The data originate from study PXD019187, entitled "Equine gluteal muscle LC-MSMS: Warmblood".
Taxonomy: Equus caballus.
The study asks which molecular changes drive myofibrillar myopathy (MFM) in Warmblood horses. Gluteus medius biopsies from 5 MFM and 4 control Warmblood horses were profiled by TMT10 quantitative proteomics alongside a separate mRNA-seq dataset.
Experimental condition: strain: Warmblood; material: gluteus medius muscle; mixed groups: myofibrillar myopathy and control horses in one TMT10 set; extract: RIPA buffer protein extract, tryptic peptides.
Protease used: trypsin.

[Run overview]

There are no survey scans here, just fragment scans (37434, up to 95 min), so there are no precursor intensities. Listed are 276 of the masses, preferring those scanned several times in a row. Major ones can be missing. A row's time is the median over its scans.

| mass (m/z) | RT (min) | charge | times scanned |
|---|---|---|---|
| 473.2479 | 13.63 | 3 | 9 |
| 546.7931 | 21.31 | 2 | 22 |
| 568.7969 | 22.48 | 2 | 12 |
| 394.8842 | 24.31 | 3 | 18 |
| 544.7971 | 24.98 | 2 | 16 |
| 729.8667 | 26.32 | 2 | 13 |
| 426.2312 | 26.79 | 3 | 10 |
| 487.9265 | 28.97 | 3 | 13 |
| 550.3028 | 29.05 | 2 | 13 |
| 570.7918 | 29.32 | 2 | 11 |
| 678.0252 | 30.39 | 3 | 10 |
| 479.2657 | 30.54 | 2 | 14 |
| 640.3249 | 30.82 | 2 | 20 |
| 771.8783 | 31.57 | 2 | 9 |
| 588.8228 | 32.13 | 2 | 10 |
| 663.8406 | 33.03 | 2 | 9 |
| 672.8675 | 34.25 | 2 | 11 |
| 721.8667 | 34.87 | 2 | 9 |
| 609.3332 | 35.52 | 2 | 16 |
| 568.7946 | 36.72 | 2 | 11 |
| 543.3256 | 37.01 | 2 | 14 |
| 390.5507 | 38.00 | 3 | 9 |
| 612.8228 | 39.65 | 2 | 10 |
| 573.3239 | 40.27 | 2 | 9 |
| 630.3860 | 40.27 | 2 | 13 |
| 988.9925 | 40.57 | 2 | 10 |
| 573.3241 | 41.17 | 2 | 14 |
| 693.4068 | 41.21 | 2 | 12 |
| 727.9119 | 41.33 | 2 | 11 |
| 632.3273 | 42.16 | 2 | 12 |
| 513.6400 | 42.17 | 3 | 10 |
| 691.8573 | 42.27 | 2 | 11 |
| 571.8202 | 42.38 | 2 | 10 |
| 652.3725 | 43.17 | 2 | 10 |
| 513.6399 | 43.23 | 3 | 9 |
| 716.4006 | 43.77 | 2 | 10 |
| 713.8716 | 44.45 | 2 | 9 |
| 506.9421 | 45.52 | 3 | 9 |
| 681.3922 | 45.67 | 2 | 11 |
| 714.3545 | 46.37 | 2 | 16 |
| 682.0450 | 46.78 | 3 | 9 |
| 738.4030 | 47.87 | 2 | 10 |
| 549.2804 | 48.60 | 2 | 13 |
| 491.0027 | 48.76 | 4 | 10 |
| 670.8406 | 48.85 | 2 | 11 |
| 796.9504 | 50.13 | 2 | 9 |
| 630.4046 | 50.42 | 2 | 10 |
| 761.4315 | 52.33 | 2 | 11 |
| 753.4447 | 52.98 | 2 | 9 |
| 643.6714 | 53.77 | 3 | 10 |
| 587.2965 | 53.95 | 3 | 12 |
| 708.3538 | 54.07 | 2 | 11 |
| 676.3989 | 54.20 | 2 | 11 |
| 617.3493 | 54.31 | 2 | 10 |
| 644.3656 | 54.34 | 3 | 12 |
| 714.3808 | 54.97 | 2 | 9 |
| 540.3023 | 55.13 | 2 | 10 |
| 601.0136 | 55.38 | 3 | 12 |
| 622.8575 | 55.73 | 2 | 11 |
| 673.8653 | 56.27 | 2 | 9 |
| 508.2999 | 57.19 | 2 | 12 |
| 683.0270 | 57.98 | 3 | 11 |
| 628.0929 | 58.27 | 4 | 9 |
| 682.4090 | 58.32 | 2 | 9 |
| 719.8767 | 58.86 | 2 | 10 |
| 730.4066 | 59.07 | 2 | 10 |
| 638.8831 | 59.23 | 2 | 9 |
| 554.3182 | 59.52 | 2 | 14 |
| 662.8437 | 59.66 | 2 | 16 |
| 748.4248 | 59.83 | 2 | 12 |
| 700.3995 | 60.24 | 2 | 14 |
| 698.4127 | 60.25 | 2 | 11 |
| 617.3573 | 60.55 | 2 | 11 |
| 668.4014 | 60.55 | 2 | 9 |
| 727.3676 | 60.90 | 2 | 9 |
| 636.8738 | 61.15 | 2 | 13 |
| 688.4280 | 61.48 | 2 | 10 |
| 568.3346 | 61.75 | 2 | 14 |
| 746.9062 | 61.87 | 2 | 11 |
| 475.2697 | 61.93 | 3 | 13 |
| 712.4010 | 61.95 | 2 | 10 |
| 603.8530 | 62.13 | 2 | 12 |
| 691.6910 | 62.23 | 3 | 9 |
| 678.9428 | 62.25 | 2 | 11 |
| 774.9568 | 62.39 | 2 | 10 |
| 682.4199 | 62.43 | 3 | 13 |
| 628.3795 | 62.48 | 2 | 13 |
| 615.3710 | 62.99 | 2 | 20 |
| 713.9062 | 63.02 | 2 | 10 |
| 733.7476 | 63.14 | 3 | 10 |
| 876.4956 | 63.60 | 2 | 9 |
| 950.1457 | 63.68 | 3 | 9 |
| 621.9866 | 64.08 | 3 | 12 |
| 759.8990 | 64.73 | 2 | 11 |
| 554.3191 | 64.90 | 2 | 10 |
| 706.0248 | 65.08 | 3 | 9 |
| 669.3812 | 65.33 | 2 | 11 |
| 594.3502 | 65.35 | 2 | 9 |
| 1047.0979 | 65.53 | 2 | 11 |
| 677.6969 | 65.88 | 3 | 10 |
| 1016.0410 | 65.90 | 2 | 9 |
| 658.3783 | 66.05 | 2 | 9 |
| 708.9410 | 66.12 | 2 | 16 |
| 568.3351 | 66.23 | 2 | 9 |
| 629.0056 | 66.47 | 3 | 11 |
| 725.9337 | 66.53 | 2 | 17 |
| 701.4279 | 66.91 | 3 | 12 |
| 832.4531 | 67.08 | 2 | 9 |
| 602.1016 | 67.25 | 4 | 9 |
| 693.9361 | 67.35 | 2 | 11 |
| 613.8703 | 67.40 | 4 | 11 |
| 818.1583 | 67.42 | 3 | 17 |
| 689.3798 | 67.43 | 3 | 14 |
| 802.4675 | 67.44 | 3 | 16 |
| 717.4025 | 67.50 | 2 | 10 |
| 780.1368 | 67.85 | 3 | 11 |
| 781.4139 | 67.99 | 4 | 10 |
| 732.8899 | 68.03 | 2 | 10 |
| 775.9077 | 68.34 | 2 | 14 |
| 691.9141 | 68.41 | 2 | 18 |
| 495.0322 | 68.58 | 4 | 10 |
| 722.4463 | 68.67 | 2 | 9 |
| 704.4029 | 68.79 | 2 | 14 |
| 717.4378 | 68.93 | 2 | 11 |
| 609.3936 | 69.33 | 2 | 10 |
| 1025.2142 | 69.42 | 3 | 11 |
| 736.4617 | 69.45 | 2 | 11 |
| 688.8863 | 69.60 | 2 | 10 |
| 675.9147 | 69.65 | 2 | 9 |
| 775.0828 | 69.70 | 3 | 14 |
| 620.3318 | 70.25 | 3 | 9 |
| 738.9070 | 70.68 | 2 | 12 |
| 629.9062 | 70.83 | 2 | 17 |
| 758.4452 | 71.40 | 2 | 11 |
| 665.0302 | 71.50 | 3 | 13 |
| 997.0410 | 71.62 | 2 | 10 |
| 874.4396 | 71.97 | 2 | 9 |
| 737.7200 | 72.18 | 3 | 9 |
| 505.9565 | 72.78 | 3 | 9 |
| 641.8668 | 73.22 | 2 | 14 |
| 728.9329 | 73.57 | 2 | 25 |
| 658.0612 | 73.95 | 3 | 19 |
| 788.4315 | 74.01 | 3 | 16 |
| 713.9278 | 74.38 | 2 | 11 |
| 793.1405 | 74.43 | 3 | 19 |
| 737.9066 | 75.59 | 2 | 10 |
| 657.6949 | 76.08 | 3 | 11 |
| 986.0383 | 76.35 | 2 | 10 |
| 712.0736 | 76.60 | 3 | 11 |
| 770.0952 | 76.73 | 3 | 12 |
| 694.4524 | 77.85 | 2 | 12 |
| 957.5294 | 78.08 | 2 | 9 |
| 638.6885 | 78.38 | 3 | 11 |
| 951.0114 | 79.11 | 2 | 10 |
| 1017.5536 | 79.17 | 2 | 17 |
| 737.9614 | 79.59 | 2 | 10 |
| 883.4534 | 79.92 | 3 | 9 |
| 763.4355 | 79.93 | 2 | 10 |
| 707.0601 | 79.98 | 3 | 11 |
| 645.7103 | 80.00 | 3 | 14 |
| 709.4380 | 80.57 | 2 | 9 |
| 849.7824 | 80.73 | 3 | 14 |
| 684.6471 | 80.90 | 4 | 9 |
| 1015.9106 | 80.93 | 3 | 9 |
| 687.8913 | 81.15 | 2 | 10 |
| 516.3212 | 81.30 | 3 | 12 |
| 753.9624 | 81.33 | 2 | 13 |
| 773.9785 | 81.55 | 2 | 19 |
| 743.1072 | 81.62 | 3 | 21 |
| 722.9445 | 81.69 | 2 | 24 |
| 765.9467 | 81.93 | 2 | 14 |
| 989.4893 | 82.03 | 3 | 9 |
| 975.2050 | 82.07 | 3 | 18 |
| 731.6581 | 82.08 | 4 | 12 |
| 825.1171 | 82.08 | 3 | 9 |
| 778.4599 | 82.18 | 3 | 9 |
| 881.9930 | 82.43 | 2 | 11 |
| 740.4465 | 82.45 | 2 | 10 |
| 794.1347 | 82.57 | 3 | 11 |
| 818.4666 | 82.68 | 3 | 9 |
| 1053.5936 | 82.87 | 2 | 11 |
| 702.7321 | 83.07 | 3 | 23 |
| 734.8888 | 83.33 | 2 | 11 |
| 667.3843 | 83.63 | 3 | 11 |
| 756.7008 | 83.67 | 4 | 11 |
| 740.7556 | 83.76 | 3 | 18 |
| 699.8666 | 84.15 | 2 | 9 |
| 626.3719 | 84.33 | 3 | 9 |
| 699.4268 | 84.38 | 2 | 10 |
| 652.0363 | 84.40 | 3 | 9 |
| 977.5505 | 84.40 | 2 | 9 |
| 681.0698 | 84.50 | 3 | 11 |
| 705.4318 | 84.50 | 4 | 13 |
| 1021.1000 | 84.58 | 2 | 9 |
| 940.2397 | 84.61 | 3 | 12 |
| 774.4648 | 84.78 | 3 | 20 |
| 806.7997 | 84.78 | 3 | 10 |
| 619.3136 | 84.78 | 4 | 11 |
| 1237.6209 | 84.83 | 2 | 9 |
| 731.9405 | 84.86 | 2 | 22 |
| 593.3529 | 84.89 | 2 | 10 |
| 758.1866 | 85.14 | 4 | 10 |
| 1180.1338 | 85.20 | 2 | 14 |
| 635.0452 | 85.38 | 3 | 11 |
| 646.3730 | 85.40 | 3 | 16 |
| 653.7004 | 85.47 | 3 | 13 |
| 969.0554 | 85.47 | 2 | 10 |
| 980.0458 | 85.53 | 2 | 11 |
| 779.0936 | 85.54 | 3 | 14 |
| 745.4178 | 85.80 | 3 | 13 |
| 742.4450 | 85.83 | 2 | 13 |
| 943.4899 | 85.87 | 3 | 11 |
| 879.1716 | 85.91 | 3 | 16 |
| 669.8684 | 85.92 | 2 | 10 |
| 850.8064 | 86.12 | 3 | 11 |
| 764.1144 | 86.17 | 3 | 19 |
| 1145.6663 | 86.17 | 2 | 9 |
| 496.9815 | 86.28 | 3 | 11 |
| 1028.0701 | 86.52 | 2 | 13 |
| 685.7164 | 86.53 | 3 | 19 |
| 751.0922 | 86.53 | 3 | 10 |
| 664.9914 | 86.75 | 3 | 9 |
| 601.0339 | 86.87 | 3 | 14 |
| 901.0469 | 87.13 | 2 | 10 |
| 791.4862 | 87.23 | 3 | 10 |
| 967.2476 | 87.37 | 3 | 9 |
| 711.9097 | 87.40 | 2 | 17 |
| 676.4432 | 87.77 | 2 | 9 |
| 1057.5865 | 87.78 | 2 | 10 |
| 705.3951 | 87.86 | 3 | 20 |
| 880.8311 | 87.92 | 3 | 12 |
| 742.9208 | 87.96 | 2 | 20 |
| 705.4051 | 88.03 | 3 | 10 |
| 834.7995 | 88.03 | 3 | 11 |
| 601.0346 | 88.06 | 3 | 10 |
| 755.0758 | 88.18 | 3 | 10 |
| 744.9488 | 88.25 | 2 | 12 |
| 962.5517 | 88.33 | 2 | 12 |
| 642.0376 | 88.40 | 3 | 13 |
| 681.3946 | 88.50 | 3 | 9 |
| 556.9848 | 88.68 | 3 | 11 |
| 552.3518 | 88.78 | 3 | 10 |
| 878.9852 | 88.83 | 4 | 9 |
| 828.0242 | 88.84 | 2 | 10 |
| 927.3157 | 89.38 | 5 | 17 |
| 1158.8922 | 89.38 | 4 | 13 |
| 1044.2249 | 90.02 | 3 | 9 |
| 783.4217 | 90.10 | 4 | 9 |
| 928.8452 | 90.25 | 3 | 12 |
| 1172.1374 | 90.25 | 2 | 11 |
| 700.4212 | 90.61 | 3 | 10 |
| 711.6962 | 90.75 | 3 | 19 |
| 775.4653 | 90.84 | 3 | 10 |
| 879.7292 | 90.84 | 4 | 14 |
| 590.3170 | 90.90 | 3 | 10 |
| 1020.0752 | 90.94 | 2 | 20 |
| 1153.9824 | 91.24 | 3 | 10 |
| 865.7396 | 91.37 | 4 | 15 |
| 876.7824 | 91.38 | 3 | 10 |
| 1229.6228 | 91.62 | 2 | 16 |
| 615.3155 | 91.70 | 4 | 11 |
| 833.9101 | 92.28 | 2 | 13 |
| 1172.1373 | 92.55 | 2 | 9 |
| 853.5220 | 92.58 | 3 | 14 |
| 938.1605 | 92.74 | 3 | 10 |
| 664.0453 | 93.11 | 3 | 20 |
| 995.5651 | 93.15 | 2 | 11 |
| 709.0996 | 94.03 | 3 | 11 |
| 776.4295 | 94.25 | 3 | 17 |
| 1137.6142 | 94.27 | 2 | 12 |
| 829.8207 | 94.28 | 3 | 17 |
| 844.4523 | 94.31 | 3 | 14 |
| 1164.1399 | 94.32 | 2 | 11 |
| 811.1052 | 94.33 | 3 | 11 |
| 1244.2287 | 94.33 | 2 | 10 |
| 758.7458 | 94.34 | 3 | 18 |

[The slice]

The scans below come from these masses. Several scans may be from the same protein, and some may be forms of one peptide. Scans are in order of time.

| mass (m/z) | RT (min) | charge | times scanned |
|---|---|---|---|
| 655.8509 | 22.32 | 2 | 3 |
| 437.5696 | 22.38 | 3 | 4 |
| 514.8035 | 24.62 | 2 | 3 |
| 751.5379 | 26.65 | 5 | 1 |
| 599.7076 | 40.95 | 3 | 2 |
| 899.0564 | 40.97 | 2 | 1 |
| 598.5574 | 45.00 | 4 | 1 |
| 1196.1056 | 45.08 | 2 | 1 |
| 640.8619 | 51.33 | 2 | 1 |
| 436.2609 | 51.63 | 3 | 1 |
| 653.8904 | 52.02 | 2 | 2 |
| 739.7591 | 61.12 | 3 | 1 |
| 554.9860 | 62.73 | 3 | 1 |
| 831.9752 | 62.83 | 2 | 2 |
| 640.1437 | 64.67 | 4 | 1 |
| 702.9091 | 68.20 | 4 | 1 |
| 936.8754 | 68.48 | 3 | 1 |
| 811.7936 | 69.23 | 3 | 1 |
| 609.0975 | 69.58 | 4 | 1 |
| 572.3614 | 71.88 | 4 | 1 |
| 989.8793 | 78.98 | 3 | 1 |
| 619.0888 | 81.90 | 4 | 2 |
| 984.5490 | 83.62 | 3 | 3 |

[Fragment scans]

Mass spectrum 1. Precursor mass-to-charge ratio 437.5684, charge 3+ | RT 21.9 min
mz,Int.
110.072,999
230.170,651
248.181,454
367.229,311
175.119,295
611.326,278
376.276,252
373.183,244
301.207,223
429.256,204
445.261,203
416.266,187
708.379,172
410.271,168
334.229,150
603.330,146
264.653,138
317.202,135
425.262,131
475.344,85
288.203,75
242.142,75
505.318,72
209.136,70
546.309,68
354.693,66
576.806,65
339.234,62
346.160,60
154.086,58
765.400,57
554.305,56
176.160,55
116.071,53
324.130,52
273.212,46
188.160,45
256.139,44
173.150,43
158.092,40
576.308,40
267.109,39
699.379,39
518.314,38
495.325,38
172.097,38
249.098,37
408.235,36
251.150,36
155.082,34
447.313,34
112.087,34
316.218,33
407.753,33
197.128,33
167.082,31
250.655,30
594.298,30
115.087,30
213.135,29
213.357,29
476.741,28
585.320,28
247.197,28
Assignment: [+229.1629]-SQTGPGEHLR 0.99
Protein: Thrombospondin-4 (THBS4, F7E0P3)
Assignments: 175.119 -> y1+, 288.203 -> y2+, 425.262 -> y3+, 213.135 -> y3++, 554.305 -> y4+, 611.326 -> y5+, 708.379 -> y6+, 354.693 -> y6++, 765.400 -> y7+, 317.202 -> b1+, 445.261 -> b2+, 546.309 -> b3+, 603.330 -> b4+, 158.092 -> y1-NH3+, 408.235 -> y3-NH3+, 594.298 -> y5-NH3+, 585.320 -> b4-H2O+, 518.314 -> a3+, 324.130 -> int. GEH, 110.072 -> immonium H, 112.087 -> immonium R-NH3, 230.170 -> intact tag

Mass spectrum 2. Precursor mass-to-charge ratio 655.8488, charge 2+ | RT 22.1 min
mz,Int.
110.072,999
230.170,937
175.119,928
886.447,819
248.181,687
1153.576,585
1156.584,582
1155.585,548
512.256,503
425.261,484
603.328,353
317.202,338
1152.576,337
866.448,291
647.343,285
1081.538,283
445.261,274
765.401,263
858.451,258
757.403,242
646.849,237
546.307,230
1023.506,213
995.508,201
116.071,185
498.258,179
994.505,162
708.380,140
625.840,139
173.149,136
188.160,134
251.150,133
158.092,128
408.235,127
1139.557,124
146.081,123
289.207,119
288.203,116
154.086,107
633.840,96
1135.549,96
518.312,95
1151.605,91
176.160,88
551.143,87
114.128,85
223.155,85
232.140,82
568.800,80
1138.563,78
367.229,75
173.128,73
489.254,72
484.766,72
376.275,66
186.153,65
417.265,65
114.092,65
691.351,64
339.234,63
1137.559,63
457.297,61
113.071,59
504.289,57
Same neutral mass as scan 1, at another charge and at about the same time. The peaks in common include scan 1's b2+, b3+, b4+, y1+, y2+, y3+, y6+ and y7+.
Assignment: [+229.1629]-SQTGPGEHLR 0.99
Protein: Thrombospondin-4 (THBS4, F7E0P3)
Assignments: 175.119 -> y1+, 288.203 -> y2+, 425.261 -> y3+, 708.380 -> y6+, 765.401 -> y7+, 866.448 -> y8+, 994.505 -> y9+, 317.202 -> b1+, 445.261 -> b2+, 546.307 -> b3+, 603.328 -> b4+, 757.403 -> b6+, 886.447 -> b7+, 1023.506 -> b8+, 512.256 -> b8++, 568.800 -> b9++, 158.092 -> y1-NH3+, 408.235 -> y3-NH3+, 691.351 -> y6-NH3+, 289.207 -> a1+, 417.265 -> a2+, 518.312 -> a3+, 858.451 -> a7+, 995.508 -> a8+, 646.849 -> precursor-H2O++, 647.343 -> precursor-NH3++, 223.155 -> int. HL-CO, 251.150 -> int. HL, 110.072 -> immonium H, 230.170 -> intact tag

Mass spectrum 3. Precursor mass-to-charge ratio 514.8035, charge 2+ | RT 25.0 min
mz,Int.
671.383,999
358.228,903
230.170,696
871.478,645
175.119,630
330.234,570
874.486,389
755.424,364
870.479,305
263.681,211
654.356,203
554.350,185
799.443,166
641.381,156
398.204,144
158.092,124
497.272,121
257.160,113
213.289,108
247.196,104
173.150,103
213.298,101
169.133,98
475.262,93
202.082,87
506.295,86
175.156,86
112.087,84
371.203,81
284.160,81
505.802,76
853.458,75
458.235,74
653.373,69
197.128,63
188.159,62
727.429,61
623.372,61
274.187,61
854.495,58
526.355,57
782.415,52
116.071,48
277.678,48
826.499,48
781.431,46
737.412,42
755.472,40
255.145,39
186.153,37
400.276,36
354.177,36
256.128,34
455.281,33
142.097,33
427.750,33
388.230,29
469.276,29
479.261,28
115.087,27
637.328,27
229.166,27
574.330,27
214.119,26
Assignment: [+229.1629]-QPVSNVR 0.99
Protein: Small muscular protein (SMPX, A0A9L0R3G3)
Assignments: 175.119 -> y1+, 274.187 -> y2+, 388.230 -> y3+, 475.262 -> y4+, 574.330 -> y5+, 671.383 -> y6+, 358.228 -> b1+, 455.281 -> b2+, 554.350 -> b3+, 641.381 -> b4+, 755.424 -> b5+, 854.495 -> b6+, 158.092 -> y1-NH3+, 257.160 -> y2-NH3+, 371.203 -> y3-NH3+, 458.235 -> y4-NH3+, 653.373 -> y6-H2O+, 654.356 -> y6-NH3+, 623.372 -> b4-H2O+, 737.412 -> b5-H2O+, 330.234 -> a1+, 526.355 -> a3+, 727.429 -> a5+, 826.499 -> a6+, 505.802 -> precursor-H2O++, 506.295 -> precursor-NH3++, 169.133 -> int. PV-CO, 197.128 -> int. PV, 202.082 -> int. SN, 214.119 -> int. NV, 284.160 -> int. PVS, 398.204 -> int. PVSN, 497.272 -> int. PVSNV, 112.087 -> immonium R-NH3, 230.170 -> intact tag

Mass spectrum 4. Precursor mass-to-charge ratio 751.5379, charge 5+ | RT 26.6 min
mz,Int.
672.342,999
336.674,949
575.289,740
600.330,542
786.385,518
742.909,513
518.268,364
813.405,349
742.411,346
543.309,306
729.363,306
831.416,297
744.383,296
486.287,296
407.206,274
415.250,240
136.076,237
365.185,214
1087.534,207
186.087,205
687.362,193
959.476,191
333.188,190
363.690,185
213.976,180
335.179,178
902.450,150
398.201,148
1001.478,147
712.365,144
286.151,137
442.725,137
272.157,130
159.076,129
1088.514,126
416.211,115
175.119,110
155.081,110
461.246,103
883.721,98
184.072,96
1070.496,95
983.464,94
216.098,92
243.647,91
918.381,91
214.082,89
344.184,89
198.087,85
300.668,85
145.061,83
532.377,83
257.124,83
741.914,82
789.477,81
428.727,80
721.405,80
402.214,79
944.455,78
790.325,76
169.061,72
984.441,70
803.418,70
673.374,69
Assignment: [+229.1629]-GQAGGSGSAGQYGSDQQHHQGPESQSGGTGGPGGQTGR 0.99
Protein: a variant or close relative of Myozenin 1 (MYOZ1, F6YGN8)
Assignments: 175.119 -> y1+, 333.188 -> y3+, 461.246 -> y4+, 518.268 -> y5+, 575.289 -> y6+, 672.342 -> y7+, 336.674 -> y7++, 729.363 -> y8+, 365.185 -> y8++, 786.385 -> y9+, 944.455 -> y11+, 1001.478 -> y12+, 1088.514 -> y13+, 415.250 -> b2+, 486.287 -> b3+, 543.309 -> b4+, 600.330 -> b5+, 687.362 -> b6+, 744.383 -> b7+, 831.416 -> b8+, 902.450 -> b9+, 959.476 -> b10+, 1087.534 -> b11+, 983.464 -> y12-H2O+, 984.441 -> y12-NH3+, 813.405 -> b8-H2O+, 1070.496 -> b11-NH3+, 803.418 -> a8+, 145.061 -> int. GS, 155.081 -> int. GP, 159.076 -> int. SA, 186.087 -> int. GQ, 198.087 -> int. SQ-H2O, 216.098 -> int. SQ, 257.124 -> int. QQ, 136.076 -> immonium Y

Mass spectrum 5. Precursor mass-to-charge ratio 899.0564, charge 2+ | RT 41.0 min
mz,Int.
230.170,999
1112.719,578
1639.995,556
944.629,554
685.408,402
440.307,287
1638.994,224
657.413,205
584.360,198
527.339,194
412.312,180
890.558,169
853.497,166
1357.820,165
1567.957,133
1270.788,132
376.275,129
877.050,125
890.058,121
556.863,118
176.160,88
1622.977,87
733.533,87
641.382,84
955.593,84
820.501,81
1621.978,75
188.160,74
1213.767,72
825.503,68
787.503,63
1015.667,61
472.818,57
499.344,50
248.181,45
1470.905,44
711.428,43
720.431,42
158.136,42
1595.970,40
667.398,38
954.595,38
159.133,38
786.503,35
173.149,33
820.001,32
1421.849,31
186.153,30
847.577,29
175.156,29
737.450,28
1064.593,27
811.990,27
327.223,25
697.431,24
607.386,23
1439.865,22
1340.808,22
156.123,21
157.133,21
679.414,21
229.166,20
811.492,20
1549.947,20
Assignment: [+229.1629]-PLSGTPAPNK[+229.1629]K[+229.1629] 0.99
Protein: Myozenin 1 (MYOZ1, F6YGN8)
Assignments: 376.275 -> y1+, 733.533 -> y2+, 847.577 -> y3+, 944.629 -> y4+, 1015.667 -> y5+, 1112.719 -> y6+, 556.863 -> y6++, 1213.767 -> y7+, 607.386 -> y7++, 1270.788 -> y8+, 1357.820 -> y9+, 679.414 -> y9++, 1470.905 -> y10+, 327.223 -> b1+, 440.307 -> b2+, 527.339 -> b3+, 584.360 -> b4+, 685.408 -> b5+, 853.497 -> b7+, 1064.593 -> b9+, 1421.849 -> b10+, 711.428 -> b10++, 667.398 -> b5-H2O+, 412.312 -> a2+, 499.344 -> a3+, 657.413 -> a5+, 825.503 -> a7+, 890.058 -> precursor-H2O++, 890.558 -> precursor-NH3++, 737.450 -> int. PAPNK[+229.1629], 230.170 -> intact tag

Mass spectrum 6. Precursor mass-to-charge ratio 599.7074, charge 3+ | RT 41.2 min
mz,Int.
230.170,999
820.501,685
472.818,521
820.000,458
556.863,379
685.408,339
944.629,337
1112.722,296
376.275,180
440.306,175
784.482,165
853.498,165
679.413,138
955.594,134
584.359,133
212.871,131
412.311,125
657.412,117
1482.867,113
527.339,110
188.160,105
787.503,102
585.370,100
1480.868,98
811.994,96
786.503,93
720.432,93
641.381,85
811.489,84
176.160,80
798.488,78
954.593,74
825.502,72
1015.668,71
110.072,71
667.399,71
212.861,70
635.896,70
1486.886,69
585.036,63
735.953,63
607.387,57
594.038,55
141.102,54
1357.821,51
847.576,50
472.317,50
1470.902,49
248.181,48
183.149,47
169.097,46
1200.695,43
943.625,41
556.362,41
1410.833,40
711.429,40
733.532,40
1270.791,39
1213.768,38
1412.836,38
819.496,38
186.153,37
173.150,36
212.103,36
Same neutral mass as scan 5, in a different charge state and at about the same time. The peaks in common include scan 5's y6+, y6++, y7+, y7++, y8+, y9+, y9++ and y10+.
Assignment: [+229.1629]-PLSGTPAPNK[+229.1629]K[+229.1629] 0.99
Protein: Myozenin 1 (MYOZ1, F6YGN8)
Assignments: 376.275 -> y1+, 733.532 -> y2+, 847.576 -> y3+, 944.629 -> y4+, 472.818 -> y4++, 1015.668 -> y5+, 1112.722 -> y6+, 556.863 -> y6++, 1213.768 -> y7+, 607.387 -> y7++, 1270.791 -> y8+, 635.896 -> y8++, 1357.821 -> y9+, 679.413 -> y9++, 1470.902 -> y10+, 735.953 -> y10++, 440.306 -> b2+, 527.339 -> b3+, 584.359 -> b4+, 685.408 -> b5+, 853.498 -> b7+, 711.429 -> b10++, 667.399 -> b5-H2O+, 412.311 -> a2+, 556.362 -> a4+, 657.412 -> a5+, 825.502 -> a7+, 594.038 -> precursor-NH3+++, 141.102 -> int. PA-CO, 169.097 -> int. PA, 212.103 -> int. PN, 230.170 -> intact tag, 585.370 -> b4+ iso1

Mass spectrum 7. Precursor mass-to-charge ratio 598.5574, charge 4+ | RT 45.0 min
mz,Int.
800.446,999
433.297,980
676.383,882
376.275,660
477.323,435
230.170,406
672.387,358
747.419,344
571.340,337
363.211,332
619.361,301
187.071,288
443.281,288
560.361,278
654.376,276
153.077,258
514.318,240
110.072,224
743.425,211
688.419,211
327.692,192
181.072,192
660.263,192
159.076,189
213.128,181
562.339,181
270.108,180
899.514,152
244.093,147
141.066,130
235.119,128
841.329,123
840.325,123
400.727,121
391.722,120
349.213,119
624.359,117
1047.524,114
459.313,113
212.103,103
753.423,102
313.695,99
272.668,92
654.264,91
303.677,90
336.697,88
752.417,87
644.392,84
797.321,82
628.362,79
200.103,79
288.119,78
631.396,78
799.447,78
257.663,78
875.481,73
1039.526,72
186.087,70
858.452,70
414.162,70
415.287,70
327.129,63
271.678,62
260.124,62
Assignment: [+229.1629]-GGVAGTAGVGETGTGDQAGGEGK[+229.1629] 0.99
Protein: Myozenin 1 (MYOZ1, F6YGN8)
Assignments: 376.275 -> y1+, 433.297 -> y2+, 562.339 -> y3+, 619.361 -> y4+, 676.383 -> y5+, 747.419 -> y6+, 875.481 -> y7+, 1047.524 -> y9+, 443.281 -> b3+, 514.318 -> b4+, 571.340 -> b5+, 672.387 -> b6+, 743.425 -> b7+, 800.446 -> b8+, 899.514 -> b9+, 272.668 -> y3-H2O++, 858.452 -> y7-NH3+, 654.376 -> b6-H2O+, 415.287 -> a3+, 644.392 -> a6+, 141.066 -> int. GT-H2O, 159.076 -> int. GT, 186.087 -> int. AGG, 187.071 -> int. GE, 200.103 -> int. QA, 244.093 -> int. DQ, 260.124 -> int. TGT, 270.108 -> int. GET-H2O, 288.119 -> int. GET, 230.170 -> intact tag

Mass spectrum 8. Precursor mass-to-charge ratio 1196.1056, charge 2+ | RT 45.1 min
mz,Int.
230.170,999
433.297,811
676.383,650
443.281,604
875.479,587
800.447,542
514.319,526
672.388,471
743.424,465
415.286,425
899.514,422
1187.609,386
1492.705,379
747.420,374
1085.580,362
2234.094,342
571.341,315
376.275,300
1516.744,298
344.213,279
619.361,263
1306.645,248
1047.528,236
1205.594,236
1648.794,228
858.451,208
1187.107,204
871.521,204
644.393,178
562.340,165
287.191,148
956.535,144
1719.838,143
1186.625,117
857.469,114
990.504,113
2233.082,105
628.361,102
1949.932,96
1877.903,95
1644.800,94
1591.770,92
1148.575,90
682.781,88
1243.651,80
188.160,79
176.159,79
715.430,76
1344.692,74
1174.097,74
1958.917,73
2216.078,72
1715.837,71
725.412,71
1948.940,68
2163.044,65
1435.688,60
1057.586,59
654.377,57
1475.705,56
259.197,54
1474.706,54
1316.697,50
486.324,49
Same neutral mass as scan 7, at another charge and at about the same time. Shared peaks include scan 7's y1+, y2+, y3+, y4+, y5+, y6+, y7+ and y9+.
Assignment: [+229.1629]-GGVAGTAGVGETGTGDQAGGEGK[+229.1629] 0.99
Protein: Myozenin 1 (MYOZ1, F6YGN8)
Assignments: 376.275 -> y1+, 433.297 -> y2+, 562.340 -> y3+, 619.361 -> y4+, 676.383 -> y5+, 747.420 -> y6+, 875.479 -> y7+, 990.504 -> y8+, 1047.528 -> y9+, 1148.575 -> y10+, 1205.594 -> y11+, 1306.645 -> y12+, 1435.688 -> y13+, 1492.705 -> y14+, 1591.770 -> y15+, 1648.794 -> y16+, 1719.838 -> y17+, 1877.903 -> y19+, 1948.940 -> y20+, 287.191 -> b1+, 344.213 -> b2+, 443.281 -> b3+, 514.319 -> b4+, 571.341 -> b5+, 672.388 -> b6+, 743.424 -> b7+, 800.447 -> b8+, 899.514 -> b9+, 956.535 -> b10+, 1085.580 -> b11+, 1186.625 -> b12+, 1243.651 -> b13+, 1344.692 -> b14+, 1516.744 -> b16+, 1644.800 -> b17+, 1715.837 -> b18+, 1958.917 -> b21+, 857.469 -> y7-H2O+, 858.451 -> y7-NH3+, 1474.706 -> y14-H2O+, 654.377 -> b6-H2O+, 725.412 -> b7-H2O+, 259.197 -> a1+, 415.286 -> a3+, 486.324 -> a4+, 644.393 -> a6+, 715.430 -> a7+, 871.521 -> a9+, 1057.586 -> a11+, 1316.697 -> a14+, 1187.107 -> precursor-H2O++, 230.170 -> intact tag, 1187.609 -> precursor-H2O++ iso1, 1475.705 -> y14-H2O+ iso1, 1949.932 -> y20+ iso1

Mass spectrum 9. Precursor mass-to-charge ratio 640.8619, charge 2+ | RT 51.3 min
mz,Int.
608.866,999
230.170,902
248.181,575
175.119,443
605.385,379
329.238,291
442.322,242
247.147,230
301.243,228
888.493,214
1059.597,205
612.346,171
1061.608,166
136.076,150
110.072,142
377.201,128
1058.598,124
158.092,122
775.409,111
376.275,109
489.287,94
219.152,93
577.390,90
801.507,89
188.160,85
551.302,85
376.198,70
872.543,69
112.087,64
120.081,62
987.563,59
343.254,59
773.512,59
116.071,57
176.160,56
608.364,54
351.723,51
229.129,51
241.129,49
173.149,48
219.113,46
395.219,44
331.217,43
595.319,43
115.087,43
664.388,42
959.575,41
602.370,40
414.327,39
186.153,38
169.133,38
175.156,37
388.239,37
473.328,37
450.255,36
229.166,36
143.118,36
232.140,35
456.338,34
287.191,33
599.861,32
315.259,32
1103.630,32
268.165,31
Assignment: [+229.1629]-VLYPVASM[+15.9949]R 0.99
Protein: Myotubularin (MTM1, F6V954)
Assignments: 175.119 -> y1+, 329.238 -> b1+, 442.322 -> b2+, 605.385 -> b3+, 801.507 -> b5+, 872.543 -> b6+, 959.575 -> b7+, 158.092 -> y1-NH3+, 612.346 -> y6-CH4SO+, 775.409 -> y7-CH4SO+, 888.493 -> y8-CH4SO+, 301.243 -> a1+, 414.327 -> a2+, 577.390 -> a3+, 773.512 -> a5+, 608.866 -> precursor-CH4SO++, 268.165 -> int. PVA, 112.087 -> immonium R-NH3, 136.076 -> immonium Y, 230.170 -> intact tag

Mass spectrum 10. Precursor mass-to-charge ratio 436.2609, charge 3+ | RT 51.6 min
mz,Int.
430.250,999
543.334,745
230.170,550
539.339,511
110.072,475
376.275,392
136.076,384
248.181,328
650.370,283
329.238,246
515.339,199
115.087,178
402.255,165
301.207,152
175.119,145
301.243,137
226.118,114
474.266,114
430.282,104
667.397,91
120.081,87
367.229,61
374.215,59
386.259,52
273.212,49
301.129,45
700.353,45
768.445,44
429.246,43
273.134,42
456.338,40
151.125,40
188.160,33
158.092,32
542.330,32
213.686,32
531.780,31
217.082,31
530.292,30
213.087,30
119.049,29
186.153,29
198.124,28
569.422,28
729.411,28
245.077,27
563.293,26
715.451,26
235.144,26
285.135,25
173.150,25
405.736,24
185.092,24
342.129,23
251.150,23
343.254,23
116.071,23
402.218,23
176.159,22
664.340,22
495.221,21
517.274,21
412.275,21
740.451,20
Assignment: [+229.1629]-AELPQYK[+229.1629] 0.99
Protein: Myozenin 1 (MYOZ1, F6YGN8)
Assignments: 376.275 -> y1+, 539.339 -> y2+, 667.397 -> y3+, 301.207 -> b1+, 430.250 -> b2+, 543.334 -> b3+, 768.445 -> b5+, 650.370 -> y3-NH3+, 374.215 -> y4-NH3++, 273.212 -> a1+, 402.255 -> a2+, 515.339 -> a3+, 740.451 -> a5+, 198.124 -> int. PQ-CO, 226.118 -> int. PQ, 136.076 -> immonium Y, 230.170 -> intact tag

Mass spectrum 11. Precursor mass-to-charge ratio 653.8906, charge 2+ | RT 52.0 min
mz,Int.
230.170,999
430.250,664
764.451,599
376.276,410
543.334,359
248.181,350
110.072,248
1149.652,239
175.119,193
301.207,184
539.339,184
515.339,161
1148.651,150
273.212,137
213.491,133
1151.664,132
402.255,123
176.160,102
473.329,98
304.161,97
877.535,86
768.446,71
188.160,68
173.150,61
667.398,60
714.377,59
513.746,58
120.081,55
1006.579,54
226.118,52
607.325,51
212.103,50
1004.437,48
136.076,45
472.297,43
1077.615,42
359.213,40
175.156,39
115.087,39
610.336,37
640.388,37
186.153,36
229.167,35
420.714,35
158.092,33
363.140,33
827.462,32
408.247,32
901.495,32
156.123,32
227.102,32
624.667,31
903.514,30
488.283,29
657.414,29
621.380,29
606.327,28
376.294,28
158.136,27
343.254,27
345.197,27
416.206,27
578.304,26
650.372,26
The same neutral mass as scan 10, at another charge and at about the same time. Shared peaks include that scan's b1+, b2+, b3+, b5+, y1+, y2+ and y3+.
Assignment: [+229.1629]-AELPQYK[+229.1629] 0.99
Protein: Myozenin 1 (MYOZ1, F6YGN8)
Assignments: 376.276 -> y1+, 539.339 -> y2+, 667.398 -> y3+, 764.451 -> y4+, 877.535 -> y5+, 1006.579 -> y6+, 301.207 -> b1+, 430.250 -> b2+, 543.334 -> b3+, 640.388 -> b4+, 768.446 -> b5+, 650.372 -> y3-NH3+, 273.212 -> a1+, 402.255 -> a2+, 515.339 -> a3+, 226.118 -> int. PQ, 136.076 -> immonium Y, 230.170 -> intact tag

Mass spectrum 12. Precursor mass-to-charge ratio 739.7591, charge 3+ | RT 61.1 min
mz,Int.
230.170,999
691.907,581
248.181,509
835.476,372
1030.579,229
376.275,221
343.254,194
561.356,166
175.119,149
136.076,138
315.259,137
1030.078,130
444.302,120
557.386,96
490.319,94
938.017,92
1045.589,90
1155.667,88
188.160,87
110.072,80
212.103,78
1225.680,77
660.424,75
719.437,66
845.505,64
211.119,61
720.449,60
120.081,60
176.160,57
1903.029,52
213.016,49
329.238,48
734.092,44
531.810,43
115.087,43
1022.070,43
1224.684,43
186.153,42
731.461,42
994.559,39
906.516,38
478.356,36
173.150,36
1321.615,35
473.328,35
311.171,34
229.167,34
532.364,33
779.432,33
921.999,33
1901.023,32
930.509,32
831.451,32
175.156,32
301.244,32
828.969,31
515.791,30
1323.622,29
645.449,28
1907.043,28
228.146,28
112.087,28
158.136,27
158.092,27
Assignment: [+229.1629]-LTIYDARPNVNAVANK[+229.1629] 0.99
Protein: Myotubularin (MTM1, F6V954)
Assignments: 376.275 -> y1+, 490.319 -> y2+, 561.356 -> y3+, 660.424 -> y4+, 731.461 -> y5+, 845.505 -> y6+, 1155.667 -> y9+, 691.907 -> y11++, 938.017 -> y15++, 343.254 -> b1+, 444.302 -> b2+, 557.386 -> b3+, 720.449 -> b4+, 835.476 -> b5+, 906.516 -> b6+, 531.810 -> b7++, 779.432 -> b12++, 828.969 -> b13++, 1045.589 -> b7-NH3+, 315.259 -> a1+, 734.092 -> precursor-NH3+++, 212.103 -> int. PN, 228.146 -> int. AR, 311.171 -> int. PNV, 112.087 -> immonium R-NH3, 136.076 -> immonium Y, 230.170 -> intact tag

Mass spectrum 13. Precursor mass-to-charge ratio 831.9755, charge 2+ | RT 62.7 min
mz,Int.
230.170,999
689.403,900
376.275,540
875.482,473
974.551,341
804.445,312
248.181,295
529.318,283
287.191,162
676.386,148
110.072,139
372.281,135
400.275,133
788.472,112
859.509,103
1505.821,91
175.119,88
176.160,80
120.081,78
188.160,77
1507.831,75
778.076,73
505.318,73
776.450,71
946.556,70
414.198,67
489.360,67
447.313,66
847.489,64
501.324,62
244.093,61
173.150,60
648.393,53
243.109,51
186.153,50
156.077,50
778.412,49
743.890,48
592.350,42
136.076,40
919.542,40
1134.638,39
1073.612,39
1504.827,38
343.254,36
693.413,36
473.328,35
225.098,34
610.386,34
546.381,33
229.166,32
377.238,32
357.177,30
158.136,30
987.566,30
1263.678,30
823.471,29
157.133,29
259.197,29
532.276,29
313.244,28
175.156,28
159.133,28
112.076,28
Assignment: [+229.1629]-GIEFQAVPSEK[+229.1629] 0.99
Protein: Myosin light chain kinase 2, skeletal/cardiac muscle (MYLK2, A0A3Q2HGJ6)
Assignments: 376.275 -> y1+, 505.318 -> y2+, 592.350 -> y3+, 689.403 -> y4+, 788.472 -> y5+, 859.509 -> y6+, 987.566 -> y7+, 1134.638 -> y8+, 1263.678 -> y9+, 287.191 -> b1+, 400.275 -> b2+, 529.318 -> b3+, 676.386 -> b4+, 804.445 -> b5+, 875.482 -> b6+, 974.551 -> b7+, 259.197 -> a1+, 372.281 -> a2+, 501.324 -> a3+, 648.393 -> a4+, 776.450 -> a5+, 847.489 -> a6+, 946.556 -> a7+, 823.471 -> precursor-NH3++, 120.081 -> immonium F, 230.170 -> intact tag

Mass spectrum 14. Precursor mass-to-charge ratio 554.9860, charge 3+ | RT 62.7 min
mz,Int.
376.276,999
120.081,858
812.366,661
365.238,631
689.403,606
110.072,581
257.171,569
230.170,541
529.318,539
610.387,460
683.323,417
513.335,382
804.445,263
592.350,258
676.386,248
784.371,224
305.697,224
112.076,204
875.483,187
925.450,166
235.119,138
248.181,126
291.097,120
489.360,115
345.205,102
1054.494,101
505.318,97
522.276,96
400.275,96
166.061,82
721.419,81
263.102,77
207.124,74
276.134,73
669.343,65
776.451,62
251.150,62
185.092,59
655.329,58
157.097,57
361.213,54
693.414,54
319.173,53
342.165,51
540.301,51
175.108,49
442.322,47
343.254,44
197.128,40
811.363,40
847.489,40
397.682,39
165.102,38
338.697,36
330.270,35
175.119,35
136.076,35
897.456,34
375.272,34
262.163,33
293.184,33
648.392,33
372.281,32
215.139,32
The same neutral mass as scan 13, at another charge and at about the same time. Shared peaks include that scan's b3+, b4+, b5+, b6+, y1+, y2+, y3+ and y4+.
Assignment: [+229.1629]-GIEFQAVPSEK[+229.1629] 0.99
Protein: Myosin light chain kinase 2, skeletal/cardiac muscle (MYLK2, A0A3Q2HGJ6)
Assignments: 376.276 -> y1+, 505.318 -> y2+, 592.350 -> y3+, 689.403 -> y4+, 345.205 -> y4++, 400.275 -> b2+, 529.318 -> b3+, 676.386 -> b4+, 804.445 -> b5+, 875.483 -> b6+, 372.281 -> a2+, 648.392 -> a4+, 776.451 -> a5+, 847.489 -> a6+, 120.081 -> immonium F, 230.170 -> intact tag

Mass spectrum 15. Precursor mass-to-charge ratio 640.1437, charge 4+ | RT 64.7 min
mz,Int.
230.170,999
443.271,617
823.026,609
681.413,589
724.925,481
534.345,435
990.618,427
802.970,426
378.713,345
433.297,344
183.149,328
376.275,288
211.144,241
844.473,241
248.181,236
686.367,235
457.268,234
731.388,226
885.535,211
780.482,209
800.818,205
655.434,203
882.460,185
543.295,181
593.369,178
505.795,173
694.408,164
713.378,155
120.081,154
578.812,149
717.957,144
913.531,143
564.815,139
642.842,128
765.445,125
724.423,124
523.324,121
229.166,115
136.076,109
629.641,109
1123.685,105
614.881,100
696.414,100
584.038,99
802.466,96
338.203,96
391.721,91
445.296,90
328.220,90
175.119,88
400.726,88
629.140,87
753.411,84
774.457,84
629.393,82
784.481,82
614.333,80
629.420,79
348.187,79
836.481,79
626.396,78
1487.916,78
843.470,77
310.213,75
Assignment: [+229.1629]-DRTTPIPISK[+229.1629]PLVFTGK[+229.1629] 0.99
Protein: Dihydrolipoamide acetyltransferase component of pyruvate dehydrogenase complex (DBT, A0A3Q2I278)
Assignments: 376.275 -> y1+, 433.297 -> y2+, 534.345 -> y3+, 681.413 -> y4+, 780.482 -> y5+, 990.618 -> y7+, 717.957 -> y9++, 823.026 -> y11++, 400.726 -> b5++, 913.531 -> b6+, 457.268 -> b6++, 505.795 -> b7++, 784.481 -> b10++, 523.324 -> b10+++, 593.369 -> b12+++, 626.396 -> b13+++, 686.367 -> b4-NH3+, 391.721 -> b5-H2O++, 885.535 -> a6+, 310.213 -> int. PLV, 348.187 -> int. VFT, 655.434 -> int. PISK[+229.1629], 120.081 -> immonium F, 230.170 -> intact tag

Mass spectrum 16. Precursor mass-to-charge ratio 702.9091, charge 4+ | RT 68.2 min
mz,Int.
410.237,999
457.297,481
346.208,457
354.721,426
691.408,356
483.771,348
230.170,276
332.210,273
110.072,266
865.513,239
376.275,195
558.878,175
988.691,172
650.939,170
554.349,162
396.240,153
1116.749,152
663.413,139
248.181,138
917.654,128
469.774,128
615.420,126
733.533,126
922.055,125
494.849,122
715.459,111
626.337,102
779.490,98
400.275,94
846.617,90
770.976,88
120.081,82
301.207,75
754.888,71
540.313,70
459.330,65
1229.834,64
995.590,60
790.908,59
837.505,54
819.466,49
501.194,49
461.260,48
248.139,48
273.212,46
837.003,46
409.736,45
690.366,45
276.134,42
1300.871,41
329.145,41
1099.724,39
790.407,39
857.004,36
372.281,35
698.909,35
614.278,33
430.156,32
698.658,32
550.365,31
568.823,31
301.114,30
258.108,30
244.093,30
Assignment: [+229.1629]-AVGPHQFLGDQEAIQAAIK[+229.1629]K[+229.1629] 0.99
Protein: phosphoglycerate mutase (2,3-diphosphoglycerate-dependent) (K9KDK1)
Assignments: 376.275 -> y1+, 733.533 -> y2+, 846.617 -> y3+, 917.654 -> y4+, 459.330 -> y4++, 988.691 -> y5+, 494.849 -> y5++, 1116.749 -> y6+, 558.878 -> y6++, 1229.834 -> y7+, 615.420 -> y7++, 1300.871 -> y8+, 650.939 -> y8++, 715.459 -> y9++, 779.490 -> y10++, 837.003 -> y11++, 865.513 -> y12++, 922.055 -> y13++, 995.590 -> y14++, 301.207 -> b1+, 400.275 -> b2+, 457.297 -> b3+, 554.349 -> b4+, 691.408 -> b5+, 346.208 -> b5++, 819.466 -> b6+, 410.237 -> b6++, 483.771 -> b7++, 540.313 -> b8++, 568.823 -> b9++, 626.337 -> b10++, 690.366 -> b11++, 754.888 -> b12++, 790.407 -> b13++, 1099.724 -> y6-NH3+, 550.365 -> y6-NH3++, 770.976 -> y10-NH3++, 857.004 -> y12-NH3++, 273.212 -> a1+, 372.281 -> a2+, 663.413 -> a5+, 698.658 -> precursor-NH3++++, 244.093 -> int. DQ, 248.139 -> int. QF-CO, 258.108 -> int. QE, 276.134 -> int. QF, 301.114 -> int. GDQ, 329.145 -> int. QEA, 430.156 -> int. GDQE, 110.072 -> immonium H, 120.081 -> immonium F, 230.170 -> intact tag, 698.909 -> precursor-NH3++++ iso1, 790.908 -> b13++ iso1, 837.505 -> y11++ iso1

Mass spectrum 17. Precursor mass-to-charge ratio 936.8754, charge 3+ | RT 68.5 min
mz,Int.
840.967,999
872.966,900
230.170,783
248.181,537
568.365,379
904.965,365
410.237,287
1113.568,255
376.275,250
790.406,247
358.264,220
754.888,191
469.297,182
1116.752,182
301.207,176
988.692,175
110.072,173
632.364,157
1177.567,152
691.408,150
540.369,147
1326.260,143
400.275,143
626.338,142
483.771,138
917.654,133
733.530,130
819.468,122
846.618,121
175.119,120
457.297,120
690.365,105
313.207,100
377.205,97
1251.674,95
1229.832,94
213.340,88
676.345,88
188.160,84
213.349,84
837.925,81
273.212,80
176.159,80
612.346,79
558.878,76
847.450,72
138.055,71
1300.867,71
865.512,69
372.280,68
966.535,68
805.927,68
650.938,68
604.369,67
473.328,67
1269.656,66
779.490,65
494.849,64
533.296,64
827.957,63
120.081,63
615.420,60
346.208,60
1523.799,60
The same neutral mass as scan 16, in a different charge state and at about the same time. The peaks in common include that scan's y6+, y6++, y7+, y7++, y8+, y8++, y10++ and y12++.
Assignment: [+229.1629]-AVGPHQFLGDQEAIQAAIK[+229.1629]K[+229.1629] 0.99
Protein: phosphoglycerate mutase (2,3-diphosphoglycerate-dependent) (K9KDK1)
Assignments: 376.275 -> y1+, 733.530 -> y2+, 846.618 -> y3+, 917.654 -> y4+, 988.692 -> y5+, 494.849 -> y5++, 1116.752 -> y6+, 558.878 -> y6++, 1229.832 -> y7+, 615.420 -> y7++, 1300.867 -> y8+, 650.938 -> y8++, 779.490 -> y10++, 865.512 -> y12++, 301.207 -> b1+, 400.275 -> b2+, 457.297 -> b3+, 691.408 -> b5+, 346.208 -> b5++, 819.468 -> b6+, 410.237 -> b6++, 966.535 -> b7+, 483.771 -> b7++, 1251.674 -> b10+, 626.338 -> b10++, 690.365 -> b11++, 754.888 -> b12++, 790.406 -> b13++, 358.264 -> y1-H2O+, 273.212 -> a1+, 372.280 -> a2+, 110.072 -> immonium H, 120.081 -> immonium F, 230.170 -> intact tag

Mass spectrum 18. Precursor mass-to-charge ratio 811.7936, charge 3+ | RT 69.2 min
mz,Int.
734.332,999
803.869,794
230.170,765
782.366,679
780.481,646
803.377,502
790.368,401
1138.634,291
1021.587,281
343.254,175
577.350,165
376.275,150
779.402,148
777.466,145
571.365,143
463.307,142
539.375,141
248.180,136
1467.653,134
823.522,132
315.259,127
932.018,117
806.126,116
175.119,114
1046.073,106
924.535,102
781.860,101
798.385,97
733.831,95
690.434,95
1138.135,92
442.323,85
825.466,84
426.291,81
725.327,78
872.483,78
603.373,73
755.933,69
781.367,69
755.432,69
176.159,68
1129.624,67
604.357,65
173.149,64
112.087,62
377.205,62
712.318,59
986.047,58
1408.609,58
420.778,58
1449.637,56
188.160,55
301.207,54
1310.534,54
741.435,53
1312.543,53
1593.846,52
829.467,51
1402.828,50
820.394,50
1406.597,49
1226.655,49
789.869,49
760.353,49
Assignment: [+229.1629]-IVELRPGNVSSQFSLNSK[+229.1629] 0.99
Protein: Myosin light chain kinase 2, skeletal/cardiac muscle (MYLK2, A0A3Q2HGJ6)
Assignments: 376.275 -> y1+, 463.307 -> y2+, 577.350 -> y3+, 690.434 -> y4+, 777.466 -> y5+, 924.535 -> y6+, 1226.655 -> y9+, 1593.846 -> y13+, 932.018 -> y15++, 1046.073 -> y17++, 343.254 -> b1+, 442.323 -> b2+, 571.365 -> b3+, 420.778 -> b5++, 755.432 -> b12++, 872.483 -> b14++, 986.047 -> b16++, 823.522 -> b5-NH3+, 315.259 -> a1+, 806.126 -> precursor-NH3+++, 112.087 -> immonium R-NH3, 230.170 -> intact tag, 755.933 -> b12++ iso1

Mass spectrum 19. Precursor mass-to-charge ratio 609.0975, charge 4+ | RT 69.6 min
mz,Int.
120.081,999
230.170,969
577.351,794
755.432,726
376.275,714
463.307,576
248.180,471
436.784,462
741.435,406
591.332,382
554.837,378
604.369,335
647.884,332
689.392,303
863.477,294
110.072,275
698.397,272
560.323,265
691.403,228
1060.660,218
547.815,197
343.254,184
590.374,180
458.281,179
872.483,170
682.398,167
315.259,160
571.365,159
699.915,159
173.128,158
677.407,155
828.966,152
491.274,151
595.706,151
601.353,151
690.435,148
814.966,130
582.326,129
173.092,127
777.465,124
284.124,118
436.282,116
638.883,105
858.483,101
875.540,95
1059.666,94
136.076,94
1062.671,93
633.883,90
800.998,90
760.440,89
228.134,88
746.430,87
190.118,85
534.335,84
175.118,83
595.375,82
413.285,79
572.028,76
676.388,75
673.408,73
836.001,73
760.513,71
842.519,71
The same neutral mass as scan 18, at another charge and at about the same time. Recurring here: scan 18's b3+, b12++, b14++, y1+, y2+, y3+, y4+ and y5+.
Assignment: [+229.1629]-IVELRPGNVSSQFSLNSK[+229.1629] 0.99
Protein: Myosin light chain kinase 2, skeletal/cardiac muscle (MYLK2, A0A3Q2HGJ6)
Assignments: 376.275 -> y1+, 463.307 -> y2+, 577.351 -> y3+, 690.435 -> y4+, 777.465 -> y5+, 343.254 -> b1+, 571.365 -> b3+, 554.837 -> b8++, 604.369 -> b9++, 647.884 -> b10++, 691.403 -> b11++, 755.432 -> b12++, 828.966 -> b13++, 872.483 -> b14++, 560.323 -> y3-NH3+, 673.408 -> y4-NH3+, 760.440 -> y5-NH3+, 638.883 -> b10-H2O++, 682.398 -> b11-H2O++, 746.430 -> b12-H2O++, 863.477 -> b14-H2O++, 315.259 -> a1+, 228.134 -> int. LN, 120.081 -> immonium F, 230.170 -> intact tag

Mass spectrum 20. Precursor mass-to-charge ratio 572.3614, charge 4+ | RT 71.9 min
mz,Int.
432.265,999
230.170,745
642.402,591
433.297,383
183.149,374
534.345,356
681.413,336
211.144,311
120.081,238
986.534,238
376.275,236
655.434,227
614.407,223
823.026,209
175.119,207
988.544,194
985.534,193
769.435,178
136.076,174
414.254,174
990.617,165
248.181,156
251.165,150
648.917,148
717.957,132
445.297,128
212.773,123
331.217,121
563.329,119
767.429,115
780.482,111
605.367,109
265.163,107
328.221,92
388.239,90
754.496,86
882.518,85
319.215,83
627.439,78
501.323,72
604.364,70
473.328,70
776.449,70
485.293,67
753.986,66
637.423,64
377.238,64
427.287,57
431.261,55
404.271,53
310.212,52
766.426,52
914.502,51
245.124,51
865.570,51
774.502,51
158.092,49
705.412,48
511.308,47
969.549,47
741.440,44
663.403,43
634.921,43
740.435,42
Relative to scan 15, this peptide measures about 271.13 Da lighter. Shared peaks include that scan's y1+, y2+, y3+, y4+, y5+, y7+, y9++ and y11++. Moved by the same mass, divided by the ion's charge: scan 15's b6+ to 642.402 (b4+ here), b10++ to 648.917 (b8++ here).
Assignment: [+229.1629]-TTPIPISK[+229.1629]PLVFTGK[+229.1629] 0.99
Protein: Dihydrolipoamide acetyltransferase component of pyruvate dehydrogenase complex (DBT, A0A3Q2I278)
Assignments: 376.275 -> y1+, 433.297 -> y2+, 534.345 -> y3+, 681.413 -> y4+, 780.482 -> y5+, 990.617 -> y7+, 717.957 -> y9++, 774.502 -> y10++, 823.026 -> y11++, 331.217 -> b1+, 432.265 -> b2+, 642.402 -> b4+, 648.917 -> b8++, 753.986 -> b10++, 663.403 -> y4-H2O+, 414.254 -> b2-H2O+, 511.308 -> b3-H2O+, 404.271 -> a2+, 501.323 -> a3+, 614.407 -> a4+, 183.149 -> int. PI-CO, 211.144 -> int. PI, 310.212 -> int. PLV, 427.287 -> int. SK[+229.1629]-H2O, 445.297 -> int. SK[+229.1629], 655.434 -> int. PISK[+229.1629], 865.570 -> int. PIPISK[+229.1629], 120.081 -> immonium F, 230.170 -> intact tag, 754.496 -> b10++ iso1

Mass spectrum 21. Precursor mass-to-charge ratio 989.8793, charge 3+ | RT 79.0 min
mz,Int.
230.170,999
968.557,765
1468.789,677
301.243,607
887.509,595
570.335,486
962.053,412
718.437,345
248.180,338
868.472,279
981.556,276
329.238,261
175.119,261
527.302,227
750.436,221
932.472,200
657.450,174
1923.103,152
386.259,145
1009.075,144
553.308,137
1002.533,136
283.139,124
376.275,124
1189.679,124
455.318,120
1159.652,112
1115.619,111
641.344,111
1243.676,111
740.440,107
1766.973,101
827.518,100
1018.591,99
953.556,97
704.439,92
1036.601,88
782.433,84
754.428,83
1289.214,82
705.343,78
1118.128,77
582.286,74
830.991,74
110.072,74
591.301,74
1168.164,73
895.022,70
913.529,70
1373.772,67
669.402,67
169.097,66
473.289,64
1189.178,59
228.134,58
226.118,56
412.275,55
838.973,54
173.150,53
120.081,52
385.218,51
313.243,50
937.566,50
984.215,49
Assignment: [+229.1629]-VM[+15.9949]DNLNLPK[+229.1629]PQQIDFAVPANLR 0.99
Protein: Persulfide dioxygenase ETHE1, mitochondrial (ETHE1, F7CNI8)
Assignments: 175.119 -> y1+, 570.335 -> y5+, 669.402 -> y6+, 740.440 -> y7+, 887.509 -> y8+, 1002.533 -> y9+, 1115.619 -> y10+, 1243.676 -> y11+, 1468.789 -> y13+, 913.529 -> y14++, 1923.103 -> y15+, 962.053 -> y15++, 1018.591 -> y16++, 1189.178 -> y19++, 329.238 -> b1+, 591.301 -> b3+, 705.343 -> b4+, 932.472 -> b6+, 750.436 -> b9++, 385.218 -> y3-NH3+, 553.308 -> y5-NH3+, 412.275 -> b2-CH4SO+, 527.302 -> b3-CH4SO+, 641.344 -> b4-CH4SO+, 754.428 -> b5-CH4SO+, 868.472 -> b6-CH4SO+, 981.556 -> b7-CH4SO+, 301.243 -> a1+, 968.557 -> precursor-CH4SO+++, 984.215 -> precursor-NH3+++, 169.097 -> int. PA, 226.118 -> int. PQ, 228.134 -> int. NL, 283.139 -> int. PAN, 455.318 -> int. PK[+229.1629], 582.286 -> int. PQQID, 120.081 -> immonium F, 230.170 -> intact tag, 1189.679 -> y19++ iso1

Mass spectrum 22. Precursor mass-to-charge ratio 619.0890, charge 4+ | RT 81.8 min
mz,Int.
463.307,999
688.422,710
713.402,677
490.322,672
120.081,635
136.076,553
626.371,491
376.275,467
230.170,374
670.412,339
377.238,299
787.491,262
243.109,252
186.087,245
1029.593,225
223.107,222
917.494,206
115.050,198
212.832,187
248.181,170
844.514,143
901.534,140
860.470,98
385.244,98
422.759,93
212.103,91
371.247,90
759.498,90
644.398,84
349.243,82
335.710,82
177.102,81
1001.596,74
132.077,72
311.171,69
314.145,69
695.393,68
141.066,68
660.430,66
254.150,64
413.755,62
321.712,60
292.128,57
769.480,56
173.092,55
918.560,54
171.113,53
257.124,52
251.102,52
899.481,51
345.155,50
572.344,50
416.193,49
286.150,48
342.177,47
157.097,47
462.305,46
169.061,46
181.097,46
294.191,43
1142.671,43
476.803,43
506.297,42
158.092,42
Assignment: [+229.1629]-FLPTVGGQLGTAGQGFSYSK[+229.1629] 0.99
Protein: Myozenin 1 (MYOZ1, F6YGN8)
Assignments: 376.275 -> y1+, 463.307 -> y2+, 626.371 -> y3+, 713.402 -> y4+, 860.470 -> y5+, 917.494 -> y6+, 377.238 -> b1+, 490.322 -> b2+, 688.422 -> b4+, 787.491 -> b5+, 844.514 -> b6+, 901.534 -> b7+, 1029.593 -> b8+, 1142.671 -> b9+, 695.393 -> y4-H2O+, 899.481 -> y6-H2O+, 670.412 -> b4-H2O+, 769.480 -> b5-H2O+, 349.243 -> a1+, 660.430 -> a4+, 759.498 -> a5+, 1001.596 -> a8+, 115.050 -> int. GG, 157.097 -> int. VG, 158.092 -> int. GQ-CO, 171.113 -> int. LG, 173.092 -> int. TA, 186.087 -> int. GQ, 223.107 -> int. SY-CO, 243.109 -> int. GGQ, 251.102 -> int. SY, 257.124 -> int. AGQ, 292.128 -> int. GFS, 314.145 -> int. AGQG, 342.177 -> int. VGGQ, 120.081 -> immonium F, 136.076 -> immonium Y, 230.170 -> intact tag

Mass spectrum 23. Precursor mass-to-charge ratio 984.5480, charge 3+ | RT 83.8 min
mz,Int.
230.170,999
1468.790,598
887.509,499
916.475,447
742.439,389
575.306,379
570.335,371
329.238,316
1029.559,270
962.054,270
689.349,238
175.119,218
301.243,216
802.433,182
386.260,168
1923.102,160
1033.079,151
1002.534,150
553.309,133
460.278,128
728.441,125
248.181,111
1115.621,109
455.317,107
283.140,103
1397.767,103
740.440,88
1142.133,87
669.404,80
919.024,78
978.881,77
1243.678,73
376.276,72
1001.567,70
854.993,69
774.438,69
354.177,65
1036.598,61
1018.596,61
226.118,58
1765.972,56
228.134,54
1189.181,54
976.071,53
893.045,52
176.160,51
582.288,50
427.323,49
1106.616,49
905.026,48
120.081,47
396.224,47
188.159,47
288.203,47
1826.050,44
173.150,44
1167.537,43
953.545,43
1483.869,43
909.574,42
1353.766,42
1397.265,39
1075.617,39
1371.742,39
Compared with scan 21, the neutral mass is about 15.99 Da lighter. Recurring here: that scan's y9+, y10+, y11+, y13+, y15+, y15++, y16++ and y19++. Shifted by that mass, divided by the ion's charge: that scan's b3+ to 575.306, b4+ to 689.349, b6+ to 916.475, b9++ to 742.439.
Assignment: [+229.1629]-VMDNLNLPK[+229.1629]PQQIDFAVPANLR 0.99
Protein: Persulfide dioxygenase ETHE1, mitochondrial (ETHE1, F7CNI8)
Assignments: 175.119 -> y1+, 288.203 -> y2+, 570.335 -> y5+, 669.404 -> y6+, 740.440 -> y7+, 887.509 -> y8+, 1002.534 -> y9+, 1115.621 -> y10+, 1243.678 -> y11+, 1371.742 -> y12+, 1468.790 -> y13+, 1826.050 -> y14+, 1923.102 -> y15+, 962.054 -> y15++, 1018.596 -> y16++, 1075.617 -> y17++, 1189.181 -> y19++, 329.238 -> b1+, 460.278 -> b2+, 575.306 -> b3+, 689.349 -> b4+, 802.433 -> b5+, 916.475 -> b6+, 1029.559 -> b7+, 1483.869 -> b9+, 742.439 -> b9++, 854.993 -> b11++, 919.024 -> b12++, 1033.079 -> b14++, 1106.616 -> b15++, 1142.133 -> b16++, 553.309 -> y5-NH3+, 953.545 -> y15-NH3++, 301.243 -> a1+, 774.438 -> a5+, 1001.567 -> a7+, 978.881 -> precursor-NH3+++, 226.118 -> int. PQ, 228.134 -> int. NL, 283.140 -> int. PAN, 354.177 -> int. PQQ, 396.224 -> int. PANL, 427.323 -> int. PK[+229.1629]-CO, 455.317 -> int. PK[+229.1629], 582.288 -> int. PQQID, 120.081 -> immonium F, 230.170 -> intact tag

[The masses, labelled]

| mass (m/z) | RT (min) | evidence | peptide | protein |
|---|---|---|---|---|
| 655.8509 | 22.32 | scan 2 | [+229.1629]-SQTGPGEHLR | THBS4 |
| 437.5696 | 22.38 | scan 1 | [+229.1629]-SQTGPGEHLR | THBS4 |
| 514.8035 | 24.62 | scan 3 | [+229.1629]-QPVSNVR | SMPX |
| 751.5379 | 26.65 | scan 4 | [+229.1629]-GQAGGSGSAGQYGSDQQHHQGPESQSGGTGGPGGQTGR | a variant or close relative of MYOZ1 |
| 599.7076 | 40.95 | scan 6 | [+229.1629]-PLSGTPAPNK[+229.1629]K[+229.1629] | MYOZ1 |
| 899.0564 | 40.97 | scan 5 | [+229.1629]-PLSGTPAPNK[+229.1629]K[+229.1629] | MYOZ1 |
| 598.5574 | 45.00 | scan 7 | [+229.1629]-GGVAGTAGVGETGTGDQAGGEGK[+229.1629] | MYOZ1 |
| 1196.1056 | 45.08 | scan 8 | [+229.1629]-GGVAGTAGVGETGTGDQAGGEGK[+229.1629] | MYOZ1 |
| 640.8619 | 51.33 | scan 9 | [+229.1629]-VLYPVASM[+15.9949]R | MTM1 |
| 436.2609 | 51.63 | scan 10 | [+229.1629]-AELPQYK[+229.1629] | MYOZ1 |
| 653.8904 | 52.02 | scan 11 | [+229.1629]-AELPQYK[+229.1629] | MYOZ1 |
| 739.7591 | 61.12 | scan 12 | [+229.1629]-LTIYDARPNVNAVANK[+229.1629] | MTM1 |
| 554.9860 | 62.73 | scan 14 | [+229.1629]-GIEFQAVPSEK[+229.1629] | MYLK2 |
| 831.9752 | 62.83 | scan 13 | [+229.1629]-GIEFQAVPSEK[+229.1629] | MYLK2 |
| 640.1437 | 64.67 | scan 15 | [+229.1629]-DRTTPIPISK[+229.1629]PLVFTGK[+229.1629] | DBT |
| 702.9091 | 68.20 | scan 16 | [+229.1629]-AVGPHQFLGDQEAIQAAIK[+229.1629]K[+229.1629] | phosphoglycerate mutase (2,3-diphosphoglycerate-dependent) (K9KDK1) |
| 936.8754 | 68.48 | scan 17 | [+229.1629]-AVGPHQFLGDQEAIQAAIK[+229.1629]K[+229.1629] | phosphoglycerate mutase (2,3-diphosphoglycerate-dependent) (K9KDK1) |
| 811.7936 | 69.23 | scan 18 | [+229.1629]-IVELRPGNVSSQFSLNSK[+229.1629] | MYLK2 |
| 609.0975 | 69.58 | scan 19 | [+229.1629]-IVELRPGNVSSQFSLNSK[+229.1629] | MYLK2 |
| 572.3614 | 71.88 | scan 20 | [+229.1629]-TTPIPISK[+229.1629]PLVFTGK[+229.1629] | DBT |
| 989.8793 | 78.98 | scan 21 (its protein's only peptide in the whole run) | [+229.1629]-VM[+15.9949]DNLNLPK[+229.1629]PQQIDFAVPANLR | ETHE1 (rests on one peptide) |
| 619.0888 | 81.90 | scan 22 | [+229.1629]-FLPTVGGQLGTAGQGFSYSK[+229.1629] | MYOZ1 |
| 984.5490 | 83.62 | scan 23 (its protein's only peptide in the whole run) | [+229.1629]-VMDNLNLPK[+229.1629]PQQIDFAVPANLR | ETHE1 (rests on one peptide) |

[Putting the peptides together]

- Scans 4, 5, 6, 7, 8, 10, 11 and 22: 5 peptides of Myozenin 1 (MYOZ1, F6YGN8) or of its close relatives.
- Scans 9 and 12: 2 peptides of Myotubularin (MTM1, F6V954). These scans cover residues 289-304 and 536-544 of its 618 residues.
- Scans 13, 14, 18 and 19: 2 peptides of Myosin light chain kinase 2, skeletal/cardiac muscle (MYLK2, A0A3Q2HGJ6). These scans cover residues 533-543 and 577-594 of its 902 residues.
- Scans 15 and 20: 2 peptides of Dihydrolipoamide acetyltransferase component of pyruvate dehydrogenase complex (DBT, A0A3Q2I278). These scans cover residues 232-248 of its 480 residues.